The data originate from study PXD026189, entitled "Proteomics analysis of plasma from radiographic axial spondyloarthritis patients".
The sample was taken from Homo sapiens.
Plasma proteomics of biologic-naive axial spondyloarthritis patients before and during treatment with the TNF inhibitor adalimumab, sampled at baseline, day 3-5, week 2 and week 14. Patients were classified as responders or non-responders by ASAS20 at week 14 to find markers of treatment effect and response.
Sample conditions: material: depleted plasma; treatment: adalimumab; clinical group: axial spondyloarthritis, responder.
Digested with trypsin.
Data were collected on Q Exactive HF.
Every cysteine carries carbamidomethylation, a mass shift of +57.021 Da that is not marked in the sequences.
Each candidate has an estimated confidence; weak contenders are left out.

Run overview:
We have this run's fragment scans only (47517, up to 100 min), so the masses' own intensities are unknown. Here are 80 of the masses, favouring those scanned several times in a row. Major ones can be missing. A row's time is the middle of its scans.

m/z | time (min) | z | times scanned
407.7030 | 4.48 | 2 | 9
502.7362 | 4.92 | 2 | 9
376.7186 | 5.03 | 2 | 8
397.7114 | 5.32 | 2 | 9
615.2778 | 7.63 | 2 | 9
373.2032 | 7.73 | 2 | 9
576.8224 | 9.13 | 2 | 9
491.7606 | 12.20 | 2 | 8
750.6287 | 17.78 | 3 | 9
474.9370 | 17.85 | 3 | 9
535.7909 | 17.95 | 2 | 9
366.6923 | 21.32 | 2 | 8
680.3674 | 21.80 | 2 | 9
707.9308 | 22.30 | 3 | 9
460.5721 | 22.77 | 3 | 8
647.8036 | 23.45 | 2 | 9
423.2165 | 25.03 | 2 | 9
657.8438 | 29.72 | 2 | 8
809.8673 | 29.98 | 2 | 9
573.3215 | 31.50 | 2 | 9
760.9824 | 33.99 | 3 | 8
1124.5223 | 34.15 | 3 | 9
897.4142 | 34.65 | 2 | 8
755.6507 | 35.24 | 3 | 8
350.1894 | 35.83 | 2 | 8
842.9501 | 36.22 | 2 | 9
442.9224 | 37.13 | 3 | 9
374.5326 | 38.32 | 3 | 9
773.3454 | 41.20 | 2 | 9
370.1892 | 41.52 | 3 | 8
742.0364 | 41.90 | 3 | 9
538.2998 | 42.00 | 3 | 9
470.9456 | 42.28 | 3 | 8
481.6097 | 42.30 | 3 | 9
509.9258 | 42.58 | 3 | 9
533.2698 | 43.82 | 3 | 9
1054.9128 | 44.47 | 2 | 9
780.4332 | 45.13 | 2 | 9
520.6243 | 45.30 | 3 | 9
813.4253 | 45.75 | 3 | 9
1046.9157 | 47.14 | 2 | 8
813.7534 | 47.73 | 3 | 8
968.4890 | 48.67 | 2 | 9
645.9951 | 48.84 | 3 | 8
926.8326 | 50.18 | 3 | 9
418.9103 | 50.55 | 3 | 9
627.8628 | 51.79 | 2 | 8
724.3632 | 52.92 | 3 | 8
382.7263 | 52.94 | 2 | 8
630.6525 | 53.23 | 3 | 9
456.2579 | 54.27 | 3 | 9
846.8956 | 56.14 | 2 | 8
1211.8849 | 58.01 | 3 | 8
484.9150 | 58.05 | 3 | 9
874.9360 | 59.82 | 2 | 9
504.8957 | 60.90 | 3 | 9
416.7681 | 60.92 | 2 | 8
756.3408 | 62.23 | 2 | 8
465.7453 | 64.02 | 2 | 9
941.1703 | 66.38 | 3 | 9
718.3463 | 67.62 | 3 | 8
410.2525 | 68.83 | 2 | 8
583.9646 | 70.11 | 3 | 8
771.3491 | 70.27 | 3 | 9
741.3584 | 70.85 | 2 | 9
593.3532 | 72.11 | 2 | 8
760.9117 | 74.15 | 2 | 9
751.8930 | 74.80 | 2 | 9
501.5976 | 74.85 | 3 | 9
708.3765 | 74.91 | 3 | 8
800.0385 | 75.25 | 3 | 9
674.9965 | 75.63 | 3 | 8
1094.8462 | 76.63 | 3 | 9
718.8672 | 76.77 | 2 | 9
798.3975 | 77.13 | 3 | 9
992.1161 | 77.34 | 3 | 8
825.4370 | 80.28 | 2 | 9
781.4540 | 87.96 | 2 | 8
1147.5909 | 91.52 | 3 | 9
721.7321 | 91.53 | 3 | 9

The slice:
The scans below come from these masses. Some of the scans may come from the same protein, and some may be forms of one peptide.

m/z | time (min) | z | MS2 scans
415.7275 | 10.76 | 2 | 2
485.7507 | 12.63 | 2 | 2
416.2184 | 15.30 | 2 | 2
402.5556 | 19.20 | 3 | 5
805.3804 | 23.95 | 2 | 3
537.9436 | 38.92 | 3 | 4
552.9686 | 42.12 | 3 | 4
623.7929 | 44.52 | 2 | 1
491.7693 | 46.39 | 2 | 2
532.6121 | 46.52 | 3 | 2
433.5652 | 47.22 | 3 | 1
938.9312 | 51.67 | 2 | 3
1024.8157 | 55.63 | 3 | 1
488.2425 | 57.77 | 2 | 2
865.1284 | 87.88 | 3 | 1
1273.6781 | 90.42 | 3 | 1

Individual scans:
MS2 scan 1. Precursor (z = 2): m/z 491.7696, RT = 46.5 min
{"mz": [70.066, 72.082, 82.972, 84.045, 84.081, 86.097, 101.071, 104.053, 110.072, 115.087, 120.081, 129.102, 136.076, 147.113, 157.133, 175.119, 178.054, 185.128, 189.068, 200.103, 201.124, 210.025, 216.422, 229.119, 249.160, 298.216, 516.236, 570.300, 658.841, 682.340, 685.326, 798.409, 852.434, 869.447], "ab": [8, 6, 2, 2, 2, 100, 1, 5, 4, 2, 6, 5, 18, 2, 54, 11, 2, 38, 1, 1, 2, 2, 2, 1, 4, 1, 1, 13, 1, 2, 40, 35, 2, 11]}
Possible sequences:
1. LALDN[Ammonia-loss]GGLAR: likely
Peaks accounted for: 175.12 (y1); 570.30 (y6); 685.33 (y7); 798.41 (y8); 869.45 (y9); 185.13 (b2); 298.22 (b3); 157.13 (a2); 201.12 (LD-CO internal); 229.12 (LD internal); 86.10 (imm. L/I)

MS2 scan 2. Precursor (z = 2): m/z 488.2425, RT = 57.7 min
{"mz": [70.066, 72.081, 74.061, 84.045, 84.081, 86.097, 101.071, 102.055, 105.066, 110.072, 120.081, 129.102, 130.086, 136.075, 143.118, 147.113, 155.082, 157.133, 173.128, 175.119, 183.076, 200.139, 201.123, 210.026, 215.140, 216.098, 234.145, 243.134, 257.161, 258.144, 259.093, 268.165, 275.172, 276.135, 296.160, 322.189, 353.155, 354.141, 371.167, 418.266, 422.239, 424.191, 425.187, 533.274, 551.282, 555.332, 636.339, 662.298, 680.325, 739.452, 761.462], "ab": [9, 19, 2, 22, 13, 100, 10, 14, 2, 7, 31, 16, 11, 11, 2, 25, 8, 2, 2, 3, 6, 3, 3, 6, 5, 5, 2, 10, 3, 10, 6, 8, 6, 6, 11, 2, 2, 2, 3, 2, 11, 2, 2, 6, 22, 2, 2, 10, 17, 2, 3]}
Possible sequences:
1. [Gln->pyro-Glu]-QALEEFQK: confident
Peaks accounted for: 147.11 (y1); 275.17 (y2); 422.24 (y3); 551.28 (y4); 680.33 (y5); 183.08 (b2); 296.16 (b3); 129.10 (y1-H2O); 130.09 (y1-NH3); 257.16 (y2-H2O); 258.14 (y2-NH3); 533.27 (y4-H2O); 84.05 (a1); 155.08 (a2); 268.17 (a3); 215.14 (LE-CO internal); 243.13 (LE internal); 259.09 (EE internal); 276.14 (FQ internal); 84.08 (imm. K-NH3); 86.10 (imm. L/I); 101.07 (imm. Q); 102.06 (imm. E); 120.08 (imm. F)

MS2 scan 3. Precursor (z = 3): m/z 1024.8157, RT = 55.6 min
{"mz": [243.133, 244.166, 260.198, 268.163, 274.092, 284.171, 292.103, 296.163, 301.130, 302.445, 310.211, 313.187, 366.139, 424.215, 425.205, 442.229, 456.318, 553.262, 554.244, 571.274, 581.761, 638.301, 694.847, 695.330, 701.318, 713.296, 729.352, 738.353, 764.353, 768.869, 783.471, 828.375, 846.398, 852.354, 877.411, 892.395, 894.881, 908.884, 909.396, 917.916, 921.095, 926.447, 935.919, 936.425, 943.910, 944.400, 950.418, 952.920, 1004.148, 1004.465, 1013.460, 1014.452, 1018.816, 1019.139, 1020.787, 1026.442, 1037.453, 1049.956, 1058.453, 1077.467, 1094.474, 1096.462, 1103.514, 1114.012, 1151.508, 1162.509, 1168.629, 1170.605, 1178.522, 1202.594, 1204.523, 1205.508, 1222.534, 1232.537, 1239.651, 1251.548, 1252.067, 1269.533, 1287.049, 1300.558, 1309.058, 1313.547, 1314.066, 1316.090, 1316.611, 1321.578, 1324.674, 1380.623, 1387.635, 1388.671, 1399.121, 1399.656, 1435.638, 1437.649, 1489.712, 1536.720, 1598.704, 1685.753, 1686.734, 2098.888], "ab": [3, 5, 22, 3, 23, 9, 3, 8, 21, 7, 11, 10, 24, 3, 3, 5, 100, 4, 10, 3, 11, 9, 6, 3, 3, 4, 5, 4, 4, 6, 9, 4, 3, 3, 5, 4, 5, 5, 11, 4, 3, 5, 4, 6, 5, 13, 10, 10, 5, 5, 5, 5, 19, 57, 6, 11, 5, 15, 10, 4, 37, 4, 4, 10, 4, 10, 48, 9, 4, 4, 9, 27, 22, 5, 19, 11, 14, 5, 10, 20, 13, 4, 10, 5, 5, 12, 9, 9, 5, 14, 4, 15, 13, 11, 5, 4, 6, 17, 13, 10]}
Possible sequences:
1. QALEEFQKEVSSCHCAPCQGNGVPVLK: confident
Peaks accounted for: 260.20 (y2); 456.32 (y4); 783.47 (y8); 1168.63 (y11); 1239.65 (y12); 1399.66 (y13); 768.87 (y14 2+); 892.40 (y16 2+); 935.92 (y17 2+); 1049.96 (y19 2+); 1114.01 (y20 2+); 1316.09 (y23 2+); 1380.62 (y24 2+); 313.19 (b3); 442.23 (b4); 571.27 (b5); 846.40 (b7); 1202.59 (b10); 1536.72 (b13); 952.92 (b16 2+); 1309.06 (b23 2+); 296.16 (b3-NH3); 424.22 (b4-H2O); 425.21 (b4-NH3); 553.26 (b5-H2O); 554.24 (b5-NH3); 701.32 (b6-NH3); 828.38 (b7-H2O); 908.88 (b15-NH3 2+); 943.91 (b16-H2O 2+); 944.40 (b16-NH3 2+); 1300.56 (b23-NH3 2+); 1018.82 (prec-H2O 3+); 1019.14 (prec-NH3 3+); 243.13 (LE internal); 310.21 (PVL internal); 936.43 (y17 2+ isotope)
Further peaks fit a co-eluting peptide: YHM[Oxidation]KADSVVDLLSYNVQGSGETTYDHK, 3+, precursor 1025.15. Ions: 284.17 (y2); 301.13 (b2); 764.35 (y6); 950.42 (y8); 1037.45 (y9); 1094.47 (y10); 1222.53 (y11); 1435.64 (y13); 1598.70 (y14)

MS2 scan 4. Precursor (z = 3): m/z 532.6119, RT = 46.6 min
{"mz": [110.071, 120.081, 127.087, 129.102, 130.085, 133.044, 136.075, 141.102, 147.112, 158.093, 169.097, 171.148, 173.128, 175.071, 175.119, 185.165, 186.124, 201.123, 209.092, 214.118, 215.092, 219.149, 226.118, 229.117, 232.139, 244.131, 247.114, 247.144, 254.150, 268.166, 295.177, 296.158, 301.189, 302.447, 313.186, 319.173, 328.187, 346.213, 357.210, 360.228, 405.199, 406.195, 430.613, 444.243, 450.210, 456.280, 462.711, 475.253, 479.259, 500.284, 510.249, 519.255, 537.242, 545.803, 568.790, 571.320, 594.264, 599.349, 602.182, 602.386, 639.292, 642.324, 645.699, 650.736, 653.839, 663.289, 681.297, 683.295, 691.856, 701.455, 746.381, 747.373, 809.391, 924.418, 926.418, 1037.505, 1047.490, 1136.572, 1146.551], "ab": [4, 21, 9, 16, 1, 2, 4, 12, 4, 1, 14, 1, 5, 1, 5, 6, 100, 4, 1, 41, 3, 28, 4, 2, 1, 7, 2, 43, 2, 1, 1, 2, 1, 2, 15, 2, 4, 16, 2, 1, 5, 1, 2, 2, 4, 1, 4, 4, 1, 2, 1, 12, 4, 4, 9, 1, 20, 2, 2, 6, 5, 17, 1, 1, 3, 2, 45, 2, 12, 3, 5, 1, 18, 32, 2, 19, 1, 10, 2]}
Possible sequences:
1. NVVFVIDKSGSMSGR: confident
Peaks accounted for: 175.12 (y1); 232.14 (y2); 319.17 (y3); 450.21 (y4); 537.24 (y5); 594.26 (y6); 681.30 (y7); 809.39 (y8); 405.20 (y8 2+); 924.42 (y9); 462.71 (y9 2+); 1037.51 (y10); 519.26 (y10 2+); 1136.57 (y11); 568.79 (y11 2+); 642.32 (y12 2+); 691.86 (y13 2+); 214.12 (b2); 313.19 (b3); 158.09 (y1-NH3); 663.29 (y7-H2O); 510.25 (y10-H2O 2+); 295.18 (b3-H2O); 296.16 (b3-NH3); 186.12 (a2); 201.12 (ID-CO internal); 219.15 (VF-CO internal); 229.12 (ID internal); 244.13 (DK internal); 247.14 (VF internal); 328.19 (VID internal); 346.21 (VVF internal); 357.21 (IDK internal); 360.23 (FVI internal); 444.24 (IDKS internal); 456.28 (VIDK internal); 475.25 (FVID internal); 120.08 (imm. F)

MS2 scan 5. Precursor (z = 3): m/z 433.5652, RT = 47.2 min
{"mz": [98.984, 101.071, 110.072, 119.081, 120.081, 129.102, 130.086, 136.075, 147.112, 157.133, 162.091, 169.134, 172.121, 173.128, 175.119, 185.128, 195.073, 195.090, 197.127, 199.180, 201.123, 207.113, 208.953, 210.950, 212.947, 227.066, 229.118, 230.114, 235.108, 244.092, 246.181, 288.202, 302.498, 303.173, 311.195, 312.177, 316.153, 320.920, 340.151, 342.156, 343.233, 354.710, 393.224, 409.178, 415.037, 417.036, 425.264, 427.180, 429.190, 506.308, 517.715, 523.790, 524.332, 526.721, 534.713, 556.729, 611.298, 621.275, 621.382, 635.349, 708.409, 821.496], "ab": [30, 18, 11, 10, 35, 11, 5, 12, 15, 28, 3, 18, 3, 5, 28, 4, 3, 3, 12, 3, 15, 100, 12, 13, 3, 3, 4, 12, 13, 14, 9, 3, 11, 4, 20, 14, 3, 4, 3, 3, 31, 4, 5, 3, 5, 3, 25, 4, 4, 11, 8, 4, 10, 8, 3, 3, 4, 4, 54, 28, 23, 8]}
Possible sequences:
1. SFQDLSPVIHR: confident
Peaks accounted for: 175.12 (y1); 312.18 (y2); 425.26 (y3); 524.33 (y4); 621.38 (y5); 311.20 (y5 2+); 708.41 (y6); 354.71 (y6 2+); 821.50 (y7); 235.11 (b2); 523.79 (y9-H2O 2+); 207.11 (a2); 169.13 (PV-CO internal); 173.13 (LS-CO internal); 197.13 (PV internal); 201.12 (LS internal); 229.12 (DL internal); 244.09 (QD internal); 101.07 (imm. Q); 110.07 (imm. H); 120.08 (imm. F)

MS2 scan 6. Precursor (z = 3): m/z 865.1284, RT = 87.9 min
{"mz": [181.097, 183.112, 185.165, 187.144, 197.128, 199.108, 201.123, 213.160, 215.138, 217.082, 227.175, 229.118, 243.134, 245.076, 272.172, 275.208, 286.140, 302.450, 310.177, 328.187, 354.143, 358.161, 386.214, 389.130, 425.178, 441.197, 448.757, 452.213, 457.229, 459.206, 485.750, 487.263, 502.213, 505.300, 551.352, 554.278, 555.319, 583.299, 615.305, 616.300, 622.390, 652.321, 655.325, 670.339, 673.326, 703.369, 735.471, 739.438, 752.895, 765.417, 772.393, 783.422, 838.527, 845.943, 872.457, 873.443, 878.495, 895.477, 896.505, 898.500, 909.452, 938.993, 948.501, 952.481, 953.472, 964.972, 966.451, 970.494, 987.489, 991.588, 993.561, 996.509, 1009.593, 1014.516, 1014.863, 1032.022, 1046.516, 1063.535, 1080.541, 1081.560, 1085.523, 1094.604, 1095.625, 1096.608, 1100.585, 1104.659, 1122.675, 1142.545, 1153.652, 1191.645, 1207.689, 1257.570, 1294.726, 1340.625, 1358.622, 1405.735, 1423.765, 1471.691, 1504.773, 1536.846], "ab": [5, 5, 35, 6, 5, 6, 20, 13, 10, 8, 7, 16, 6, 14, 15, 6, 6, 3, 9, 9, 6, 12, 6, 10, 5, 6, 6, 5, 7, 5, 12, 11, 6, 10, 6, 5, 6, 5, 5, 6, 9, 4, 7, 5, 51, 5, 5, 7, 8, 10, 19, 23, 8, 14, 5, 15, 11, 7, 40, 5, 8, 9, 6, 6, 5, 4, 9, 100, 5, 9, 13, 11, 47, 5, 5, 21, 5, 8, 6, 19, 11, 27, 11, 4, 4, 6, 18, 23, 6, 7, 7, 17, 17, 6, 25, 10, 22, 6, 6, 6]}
Possible sequences:
1. LPEGSVSLIILLTDGDPTVGETNPR: confident
Peaks accounted for: 272.17 (y2); 386.21 (y3); 487.26 (y4); 616.30 (y5); 673.33 (y6); 772.39 (y7); 873.44 (y8); 970.49 (y9); 485.75 (y9 2+); 1085.52 (y10); 1142.55 (y11); 1257.57 (y12); 1358.62 (y13); 1471.69 (y14); 670.34 (b7); 783.42 (b8); 896.51 (b9); 1009.59 (b10); 1122.68 (b11); 952.48 (y9-H2O); 953.47 (y9-NH3); 652.32 (b7-H2O); 765.42 (b8-H2O); 878.50 (b9-H2O); 991.59 (b10-H2O); 1104.66 (b11-H2O); 181.10 (PT-H2O internal); 183.11 (SL-H2O internal); 187.14 (LT-CO internal); 197.13 (LT-H2O internal); 199.11 (PT internal); 201.12 (SL internal); 215.14 (LT internal); 217.08 (TD internal); 227.18 (LI internal); 286.14 (VGE internal); 389.13 (TDGD internal)

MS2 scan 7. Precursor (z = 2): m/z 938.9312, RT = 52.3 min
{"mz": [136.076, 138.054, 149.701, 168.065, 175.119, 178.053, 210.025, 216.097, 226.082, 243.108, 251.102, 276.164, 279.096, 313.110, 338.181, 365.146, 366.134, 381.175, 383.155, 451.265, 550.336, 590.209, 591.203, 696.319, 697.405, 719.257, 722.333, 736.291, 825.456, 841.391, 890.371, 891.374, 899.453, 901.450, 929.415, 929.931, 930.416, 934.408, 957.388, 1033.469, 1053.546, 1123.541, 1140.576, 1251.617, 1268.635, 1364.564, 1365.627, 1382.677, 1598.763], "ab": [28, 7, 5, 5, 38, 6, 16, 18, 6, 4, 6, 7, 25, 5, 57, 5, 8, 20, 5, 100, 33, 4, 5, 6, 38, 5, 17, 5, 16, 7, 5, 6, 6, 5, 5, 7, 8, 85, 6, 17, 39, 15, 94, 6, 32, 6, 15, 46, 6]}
Possible sequences:
1. YN[Deamidated]SQNQSNNQFVLYR picked at isotope +1: probable
Peaks accounted for: 175.12 (y1); 338.18 (y2); 451.27 (y3); 550.34 (y4); 697.41 (y5); 825.46 (y6); 1053.55 (y8); 1140.58 (y9); 1268.64 (y10); 1382.68 (y11); 279.10 (b2); 736.29 (b6); 1123.54 (y9-NH3); 1251.62 (y10-NH3); 591.20 (b5-NH3); 719.26 (b6-NH3); 251.10 (a2); 216.10 (SQ internal); 243.11 (QN internal); 136.08 (imm. Y)

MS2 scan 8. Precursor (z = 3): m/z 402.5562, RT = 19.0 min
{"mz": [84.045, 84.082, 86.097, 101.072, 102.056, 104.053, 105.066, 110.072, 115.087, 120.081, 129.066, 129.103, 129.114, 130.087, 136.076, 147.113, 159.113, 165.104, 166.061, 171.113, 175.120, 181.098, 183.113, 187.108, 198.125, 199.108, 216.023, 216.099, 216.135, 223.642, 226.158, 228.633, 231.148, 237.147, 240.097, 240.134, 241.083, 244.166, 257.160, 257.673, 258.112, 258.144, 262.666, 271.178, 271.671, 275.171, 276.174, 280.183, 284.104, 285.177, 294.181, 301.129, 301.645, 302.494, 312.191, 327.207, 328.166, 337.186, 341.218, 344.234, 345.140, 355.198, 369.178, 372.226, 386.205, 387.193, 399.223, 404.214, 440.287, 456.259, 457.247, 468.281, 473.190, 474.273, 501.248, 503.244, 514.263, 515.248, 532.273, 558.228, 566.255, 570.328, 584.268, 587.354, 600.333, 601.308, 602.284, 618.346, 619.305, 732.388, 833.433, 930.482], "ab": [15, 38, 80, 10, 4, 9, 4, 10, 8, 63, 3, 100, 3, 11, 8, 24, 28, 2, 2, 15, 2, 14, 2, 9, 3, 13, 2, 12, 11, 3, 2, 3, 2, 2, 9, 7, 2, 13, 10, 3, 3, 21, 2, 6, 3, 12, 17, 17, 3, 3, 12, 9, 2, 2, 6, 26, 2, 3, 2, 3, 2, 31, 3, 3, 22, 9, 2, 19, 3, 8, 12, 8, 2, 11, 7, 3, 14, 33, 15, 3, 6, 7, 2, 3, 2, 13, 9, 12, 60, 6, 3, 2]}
Possible sequences:
1. FKPTLSQQ[Deamidated]QK: confident
Peaks accounted for: 147.11 (y1); 275.17 (y2); 404.21 (y3); 532.27 (y4); 619.31 (y5); 732.39 (y6); 833.43 (y7); 930.48 (y8); 276.17 (b2); 474.27 (b4); 587.35 (b5); 294.18 (b5 2+); 129.10 (y1-H2O); 130.09 (y1-NH3); 257.16 (y2-H2O); 258.14 (y2-NH3); 386.21 (y3-H2O); 514.26 (y4-H2O); 515.25 (y4-NH3); 602.28 (y5-NH3); 301.65 (y5-NH3 2+); 456.26 (b4-H2O); 457.25 (b4-NH3); 228.63 (b4-H2O 2+); 570.33 (b5-NH3); 285.18 (b5-H2O 2+); 171.11 (PT-CO internal); 181.10 (PT-H2O internal); 199.11 (PT internal); 216.10 (SQ internal); 312.19 (PTL internal); 345.14 (SQQ[Deamidated] internal); 399.22 (PTLS internal); 440.29 (KPTL internal); 84.05 (imm. Q-NH3); 84.08 (imm. K-NH3); 86.10 (imm. L/I); 101.07 (imm. Q); 120.08 (imm. F)

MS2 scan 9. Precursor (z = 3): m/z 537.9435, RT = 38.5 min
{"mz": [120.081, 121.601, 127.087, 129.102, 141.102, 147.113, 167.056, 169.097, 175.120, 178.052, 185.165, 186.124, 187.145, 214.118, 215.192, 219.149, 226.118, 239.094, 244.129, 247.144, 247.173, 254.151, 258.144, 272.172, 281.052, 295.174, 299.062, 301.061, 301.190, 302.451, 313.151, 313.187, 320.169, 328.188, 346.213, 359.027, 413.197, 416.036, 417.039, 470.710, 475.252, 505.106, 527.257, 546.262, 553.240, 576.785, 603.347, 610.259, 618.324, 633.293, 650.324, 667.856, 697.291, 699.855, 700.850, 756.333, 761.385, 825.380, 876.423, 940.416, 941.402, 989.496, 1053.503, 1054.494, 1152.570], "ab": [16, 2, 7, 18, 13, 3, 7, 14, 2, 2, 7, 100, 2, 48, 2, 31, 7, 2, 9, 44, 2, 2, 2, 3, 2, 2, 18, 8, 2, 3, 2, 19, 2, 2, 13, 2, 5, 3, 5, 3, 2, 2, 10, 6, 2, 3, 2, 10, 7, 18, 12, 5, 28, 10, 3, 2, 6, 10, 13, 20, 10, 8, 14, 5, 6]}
Compared with scan 4, the neutral mass is about 15.99 Da heavier. Recurring here: scan 4's b2, b3 and y1. Shifted by that mass, divided by the ion's charge: scan 4's y5 to 553.24, y6 to 610.26, y7 to 697.29, y8 to 825.38, y8 2+ to 413.20.
Possible sequences:
1. NVVFVIDKSGSM[Oxidation]SGR: confident
Peaks accounted for: 175.12 (y1); 553.24 (y5); 610.26 (y6); 697.29 (y7); 825.38 (y8); 413.20 (y8 2+); 940.42 (y9); 470.71 (y9 2+); 1053.50 (y10); 527.26 (y10 2+); 1152.57 (y11); 576.79 (y11 2+); 650.32 (y12 2+); 699.86 (y13 2+); 214.12 (b2); 313.19 (b3); 546.26 (y6-CH4SO); 633.29 (y7-CH4SO); 761.39 (y8-CH4SO); 989.50 (y10-CH4SO); 618.32 (y12-CH4SO 2+); 667.86 (y13-CH4SO 2+); 295.17 (b3-H2O); 186.12 (a2); 219.15 (VF-CO internal); 244.13 (DK internal); 247.14 (VF internal); 328.19 (VID internal); 346.21 (VVF internal); 475.25 (FVID internal); 120.08 (imm. F)

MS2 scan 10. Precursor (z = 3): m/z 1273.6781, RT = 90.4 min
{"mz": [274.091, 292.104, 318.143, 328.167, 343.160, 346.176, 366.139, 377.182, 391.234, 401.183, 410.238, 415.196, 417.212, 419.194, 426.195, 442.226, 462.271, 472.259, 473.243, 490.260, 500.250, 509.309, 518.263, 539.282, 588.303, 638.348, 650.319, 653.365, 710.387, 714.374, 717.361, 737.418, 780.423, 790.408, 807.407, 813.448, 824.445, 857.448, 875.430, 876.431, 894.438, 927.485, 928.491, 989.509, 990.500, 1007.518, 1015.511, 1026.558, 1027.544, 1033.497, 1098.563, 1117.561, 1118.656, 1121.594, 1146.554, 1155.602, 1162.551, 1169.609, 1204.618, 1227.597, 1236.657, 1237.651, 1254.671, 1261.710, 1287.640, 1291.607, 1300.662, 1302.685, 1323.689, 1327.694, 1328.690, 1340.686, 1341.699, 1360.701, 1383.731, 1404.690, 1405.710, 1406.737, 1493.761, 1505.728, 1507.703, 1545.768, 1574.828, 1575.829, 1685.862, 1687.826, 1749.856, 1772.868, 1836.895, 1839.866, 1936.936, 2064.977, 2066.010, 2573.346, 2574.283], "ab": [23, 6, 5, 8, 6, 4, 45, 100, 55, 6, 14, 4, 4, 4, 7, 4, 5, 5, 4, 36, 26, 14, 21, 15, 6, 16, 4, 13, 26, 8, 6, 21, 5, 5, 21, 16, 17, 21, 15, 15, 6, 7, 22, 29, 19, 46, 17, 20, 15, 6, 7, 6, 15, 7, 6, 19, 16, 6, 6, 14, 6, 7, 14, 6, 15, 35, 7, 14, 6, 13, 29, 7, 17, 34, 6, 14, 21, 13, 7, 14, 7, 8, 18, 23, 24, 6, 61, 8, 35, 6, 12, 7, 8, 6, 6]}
Possible sequences: unknown

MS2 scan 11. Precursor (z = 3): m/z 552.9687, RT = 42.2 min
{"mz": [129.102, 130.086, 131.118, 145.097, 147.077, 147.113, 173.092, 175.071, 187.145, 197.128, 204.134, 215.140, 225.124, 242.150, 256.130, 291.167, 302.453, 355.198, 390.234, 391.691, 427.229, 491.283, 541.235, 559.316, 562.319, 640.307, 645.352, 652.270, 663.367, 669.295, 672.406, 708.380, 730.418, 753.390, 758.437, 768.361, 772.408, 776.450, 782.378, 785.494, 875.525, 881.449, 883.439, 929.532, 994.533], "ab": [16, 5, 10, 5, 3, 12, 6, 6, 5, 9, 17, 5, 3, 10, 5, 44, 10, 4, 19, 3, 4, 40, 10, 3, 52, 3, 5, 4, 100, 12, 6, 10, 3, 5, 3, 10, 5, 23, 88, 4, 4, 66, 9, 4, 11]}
Possible sequences:
1. LQDRGPDVLTATVSGK: confident
Peaks accounted for: 147.11 (y1); 204.13 (y2); 291.17 (y3); 390.23 (y4); 491.28 (y5); 562.32 (y6); 663.37 (y7); 776.45 (y8); 875.53 (y9); 708.38 (y14 2+); 772.41 (y15 2+); 242.15 (b2); 782.38 (b7); 391.69 (b7 2+); 881.45 (b8); 994.53 (b9); 129.10 (y1-H2O); 130.09 (y1-NH3); 645.35 (y7-H2O); 758.44 (y8-H2O); 225.12 (b2-NH3); 145.10 (TA-CO internal); 173.09 (TA internal); 187.15 (LT-CO internal); 197.13 (LT-H2O internal); 215.14 (LT internal)

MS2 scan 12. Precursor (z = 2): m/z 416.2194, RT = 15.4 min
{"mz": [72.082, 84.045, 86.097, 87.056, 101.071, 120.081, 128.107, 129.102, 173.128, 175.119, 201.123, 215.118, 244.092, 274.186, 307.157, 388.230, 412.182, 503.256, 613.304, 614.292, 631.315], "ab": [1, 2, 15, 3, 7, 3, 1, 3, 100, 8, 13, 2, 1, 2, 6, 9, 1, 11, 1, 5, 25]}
Possible sequences:
1. SIQN[Deamidated]NVR: probable
Peaks accounted for: 175.12 (y1); 274.19 (y2); 388.23 (y3); 503.26 (y4); 631.32 (y5); 201.12 (b2); 614.29 (y5-NH3); 173.13 (a2); 244.09 (QN[Deamidated] internal); 72.08 (imm. V); 84.05 (imm. Q-NH3); 86.10 (imm. L/I); 87.06 (imm. N); 101.07 (imm. Q)

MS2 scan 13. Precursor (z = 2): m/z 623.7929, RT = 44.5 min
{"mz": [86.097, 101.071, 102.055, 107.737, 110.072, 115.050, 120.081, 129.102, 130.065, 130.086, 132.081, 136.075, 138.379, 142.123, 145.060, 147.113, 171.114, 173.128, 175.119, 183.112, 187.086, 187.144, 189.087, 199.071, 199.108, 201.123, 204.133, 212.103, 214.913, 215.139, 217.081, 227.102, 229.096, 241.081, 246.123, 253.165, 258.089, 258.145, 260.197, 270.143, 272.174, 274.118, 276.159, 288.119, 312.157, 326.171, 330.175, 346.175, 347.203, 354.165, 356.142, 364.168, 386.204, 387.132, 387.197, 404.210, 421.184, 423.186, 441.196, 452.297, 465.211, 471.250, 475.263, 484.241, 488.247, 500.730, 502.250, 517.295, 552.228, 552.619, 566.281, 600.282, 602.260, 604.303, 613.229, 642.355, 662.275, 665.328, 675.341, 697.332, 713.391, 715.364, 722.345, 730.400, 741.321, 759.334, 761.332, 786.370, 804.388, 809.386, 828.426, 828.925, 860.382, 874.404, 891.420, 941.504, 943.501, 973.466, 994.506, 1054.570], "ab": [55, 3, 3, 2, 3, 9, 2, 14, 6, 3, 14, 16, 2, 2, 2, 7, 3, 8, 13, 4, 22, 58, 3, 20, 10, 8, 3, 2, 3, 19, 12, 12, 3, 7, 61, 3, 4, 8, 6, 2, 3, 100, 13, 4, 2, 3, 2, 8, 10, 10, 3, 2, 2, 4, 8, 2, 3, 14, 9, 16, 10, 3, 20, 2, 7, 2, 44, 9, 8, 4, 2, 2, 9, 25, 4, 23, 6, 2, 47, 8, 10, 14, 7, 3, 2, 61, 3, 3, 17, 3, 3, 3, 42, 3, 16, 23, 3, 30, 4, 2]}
Possible sequences:
1. SWITPCPEEK: confident
Peaks accounted for: 147.11 (y1); 276.16 (y2); 502.25 (y4); 662.28 (y5); 759.33 (y6); 860.38 (y7); 973.47 (y8); 274.12 (b2); 387.20 (b3); 488.25 (b4); 129.10 (y1-H2O); 130.09 (y1-NH3); 258.15 (y2-H2O); 484.24 (y4-H2O); 741.32 (y6-H2O); 246.12 (a2); 356.14 (PEE internal); 387.13 (CPE internal); 613.23 (PCPEE internal); 86.10 (imm. L/I); 102.06 (imm. E)

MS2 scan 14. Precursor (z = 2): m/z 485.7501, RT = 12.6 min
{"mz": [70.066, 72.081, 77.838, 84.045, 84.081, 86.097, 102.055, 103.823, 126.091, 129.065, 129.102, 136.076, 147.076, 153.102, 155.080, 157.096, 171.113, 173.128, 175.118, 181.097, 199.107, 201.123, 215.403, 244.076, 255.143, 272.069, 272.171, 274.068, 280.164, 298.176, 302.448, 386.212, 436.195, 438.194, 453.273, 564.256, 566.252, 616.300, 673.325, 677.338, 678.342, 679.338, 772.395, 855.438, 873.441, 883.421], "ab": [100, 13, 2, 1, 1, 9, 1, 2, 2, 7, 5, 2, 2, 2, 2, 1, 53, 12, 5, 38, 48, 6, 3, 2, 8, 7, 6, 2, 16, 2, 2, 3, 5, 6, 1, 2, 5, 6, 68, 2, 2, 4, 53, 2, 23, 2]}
Relative to scan 6, this peptide measures about 1622.88 Da lighter. Shared peaks include that scan's y2, y3, y5, y6, y7 and y8.
Possible sequences:
1. PTVGETNPR: confident
Peaks accounted for: 175.12 (y1); 272.17 (y2); 386.21 (y3); 616.30 (y5); 673.33 (y6); 772.40 (y7); 873.44 (y8); 199.11 (b2); 298.18 (b3); 255.14 (y2-NH3); 855.44 (y8-H2O); 181.10 (b2-H2O); 280.16 (b3-H2O); 171.11 (a2); 129.10 (VG-CO internal); 157.10 (VG internal); 173.13 (TV-CO internal); 201.12 (TV internal); 70.07 (imm. P); 72.08 (imm. V); 84.05 (imm. E-H2O); 102.06 (imm. E)

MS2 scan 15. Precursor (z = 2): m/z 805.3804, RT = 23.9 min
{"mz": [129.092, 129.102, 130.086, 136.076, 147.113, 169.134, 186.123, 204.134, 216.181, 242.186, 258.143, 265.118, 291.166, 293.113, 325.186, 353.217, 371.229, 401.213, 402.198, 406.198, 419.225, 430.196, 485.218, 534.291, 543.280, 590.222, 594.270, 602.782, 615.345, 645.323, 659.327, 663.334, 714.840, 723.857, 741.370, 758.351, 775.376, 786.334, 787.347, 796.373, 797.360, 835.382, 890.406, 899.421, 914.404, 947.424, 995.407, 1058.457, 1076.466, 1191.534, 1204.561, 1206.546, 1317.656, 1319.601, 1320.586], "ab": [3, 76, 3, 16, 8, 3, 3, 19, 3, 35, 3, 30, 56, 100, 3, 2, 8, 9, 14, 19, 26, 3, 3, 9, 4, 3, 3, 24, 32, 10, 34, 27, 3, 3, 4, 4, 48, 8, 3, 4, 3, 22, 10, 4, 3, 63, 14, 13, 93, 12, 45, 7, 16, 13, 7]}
Possible sequences:
1. YEIKEGDCPVQSGK: confident
Peaks accounted for: 147.11 (y1); 204.13 (y2); 291.17 (y3); 419.23 (y4); 615.35 (y6); 775.38 (y7); 890.41 (y8); 947.42 (y9); 1076.47 (y10); 1204.56 (y11); 602.78 (y11 2+); 1317.66 (y12); 659.33 (y12 2+); 293.11 (b2); 406.20 (b3); 534.29 (b4); 663.33 (b5); 835.38 (b7); 995.41 (b8); 1191.53 (b10); 1319.60 (b11); 129.10 (y1-H2O); 130.09 (y1-NH3); 186.12 (y2-H2O); 401.21 (y4-H2O); 402.20 (y4-NH3); 758.35 (y7-NH3); 1058.46 (y10-H2O); 594.27 (y11-NH3 2+); 714.84 (y13-H2O 2+); 645.32 (b5-H2O); 265.12 (a2); 796.37 (prec-H2O 2+); 242.19 (IK internal); 258.14 (KE internal); 325.19 (PVQ internal); 353.22 (EIK-H2O internal); 371.23 (EIK internal); 430.20 (KEGD internal); 485.22 (CPVQ internal); 136.08 (imm. Y)

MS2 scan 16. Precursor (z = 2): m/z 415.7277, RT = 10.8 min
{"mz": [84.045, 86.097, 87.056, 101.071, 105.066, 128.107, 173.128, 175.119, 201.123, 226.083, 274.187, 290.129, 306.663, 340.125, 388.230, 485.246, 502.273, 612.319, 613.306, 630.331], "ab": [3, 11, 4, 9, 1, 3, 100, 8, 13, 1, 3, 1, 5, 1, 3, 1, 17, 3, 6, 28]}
Compared with scan 12, this peptide measures about 0.98 Da lighter. The peaks in common include that scan's b2, y1, y2 and y3. Shifted by that mass: scan 12's y4 to 502.27, y5 to 630.33.
Possible sequences:
1. SIQNNVR: confident
Peaks accounted for: 175.12 (y1); 274.19 (y2); 388.23 (y3); 502.27 (y4); 630.33 (y5); 201.12 (b2); 485.25 (y4-NH3); 613.31 (y5-NH3); 173.13 (a2); 84.05 (imm. Q-NH3); 86.10 (imm. L/I); 87.06 (imm. N); 101.07 (imm. Q)

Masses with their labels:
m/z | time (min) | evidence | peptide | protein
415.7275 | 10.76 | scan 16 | SIQNNVR | ITIH4
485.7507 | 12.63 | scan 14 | PTVGETNPR | ITIH4
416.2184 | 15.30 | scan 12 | SIQN[Deamidated]NVR | ITIH4
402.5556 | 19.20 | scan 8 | FKPTLSQQ[Deamidated]QK | ITIH4
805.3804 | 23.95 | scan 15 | YEIKEGDCPVQSGK | KNG1
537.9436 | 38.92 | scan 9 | NVVFVIDKSGSM[Oxidation]SGR | ITIH4
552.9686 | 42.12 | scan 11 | LQDRGPDVLTATVSGK | ITIH4
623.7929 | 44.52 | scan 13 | SWITPCPEEK | GPLD1
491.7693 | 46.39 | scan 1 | LALDN[Ammonia-loss]GGLAR (uncertain) | ITIH4, if the peptide is right
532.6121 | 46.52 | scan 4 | NVVFVIDKSGSMSGR | ITIH4
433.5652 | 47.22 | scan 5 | SFQDLSPVIHR | C4B
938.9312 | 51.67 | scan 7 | YN[Deamidated]SQNQSNNQFVLYR picked at isotope +1 | KNG1
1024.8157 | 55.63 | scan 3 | QALEEFQKEVSSCHCAPCQGNGVPVLK | C8B
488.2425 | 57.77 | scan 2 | [Gln->pyro-Glu]-QALEEFQK | C8B
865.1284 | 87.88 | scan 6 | LPEGSVSLIILLTDGDPTVGETNPR | ITIH4
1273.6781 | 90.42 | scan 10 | no label | -

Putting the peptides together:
- Scans 2 and 3: 2 peptides of Complement component C8 beta chain (C8B, P07358). These scans cover residues 491-517 of its 591 residues.
- Scans 4, 6, 8, 9, 11, 12, 14 and 16: 6 peptides of Inter-alpha-trypsin inhibitor heavy chain H4 (ITIH4, Q14624). These scans cover residues 215-224, 274-288, 372-403 and 497-512 of its 930 residues. Scan 1 may belong here too.
- Scans 7 and 15: 2 peptides of Kininogen-1 (KNG1, P01042). These scans cover residues 44-58 and 76-89 of its 644 residues.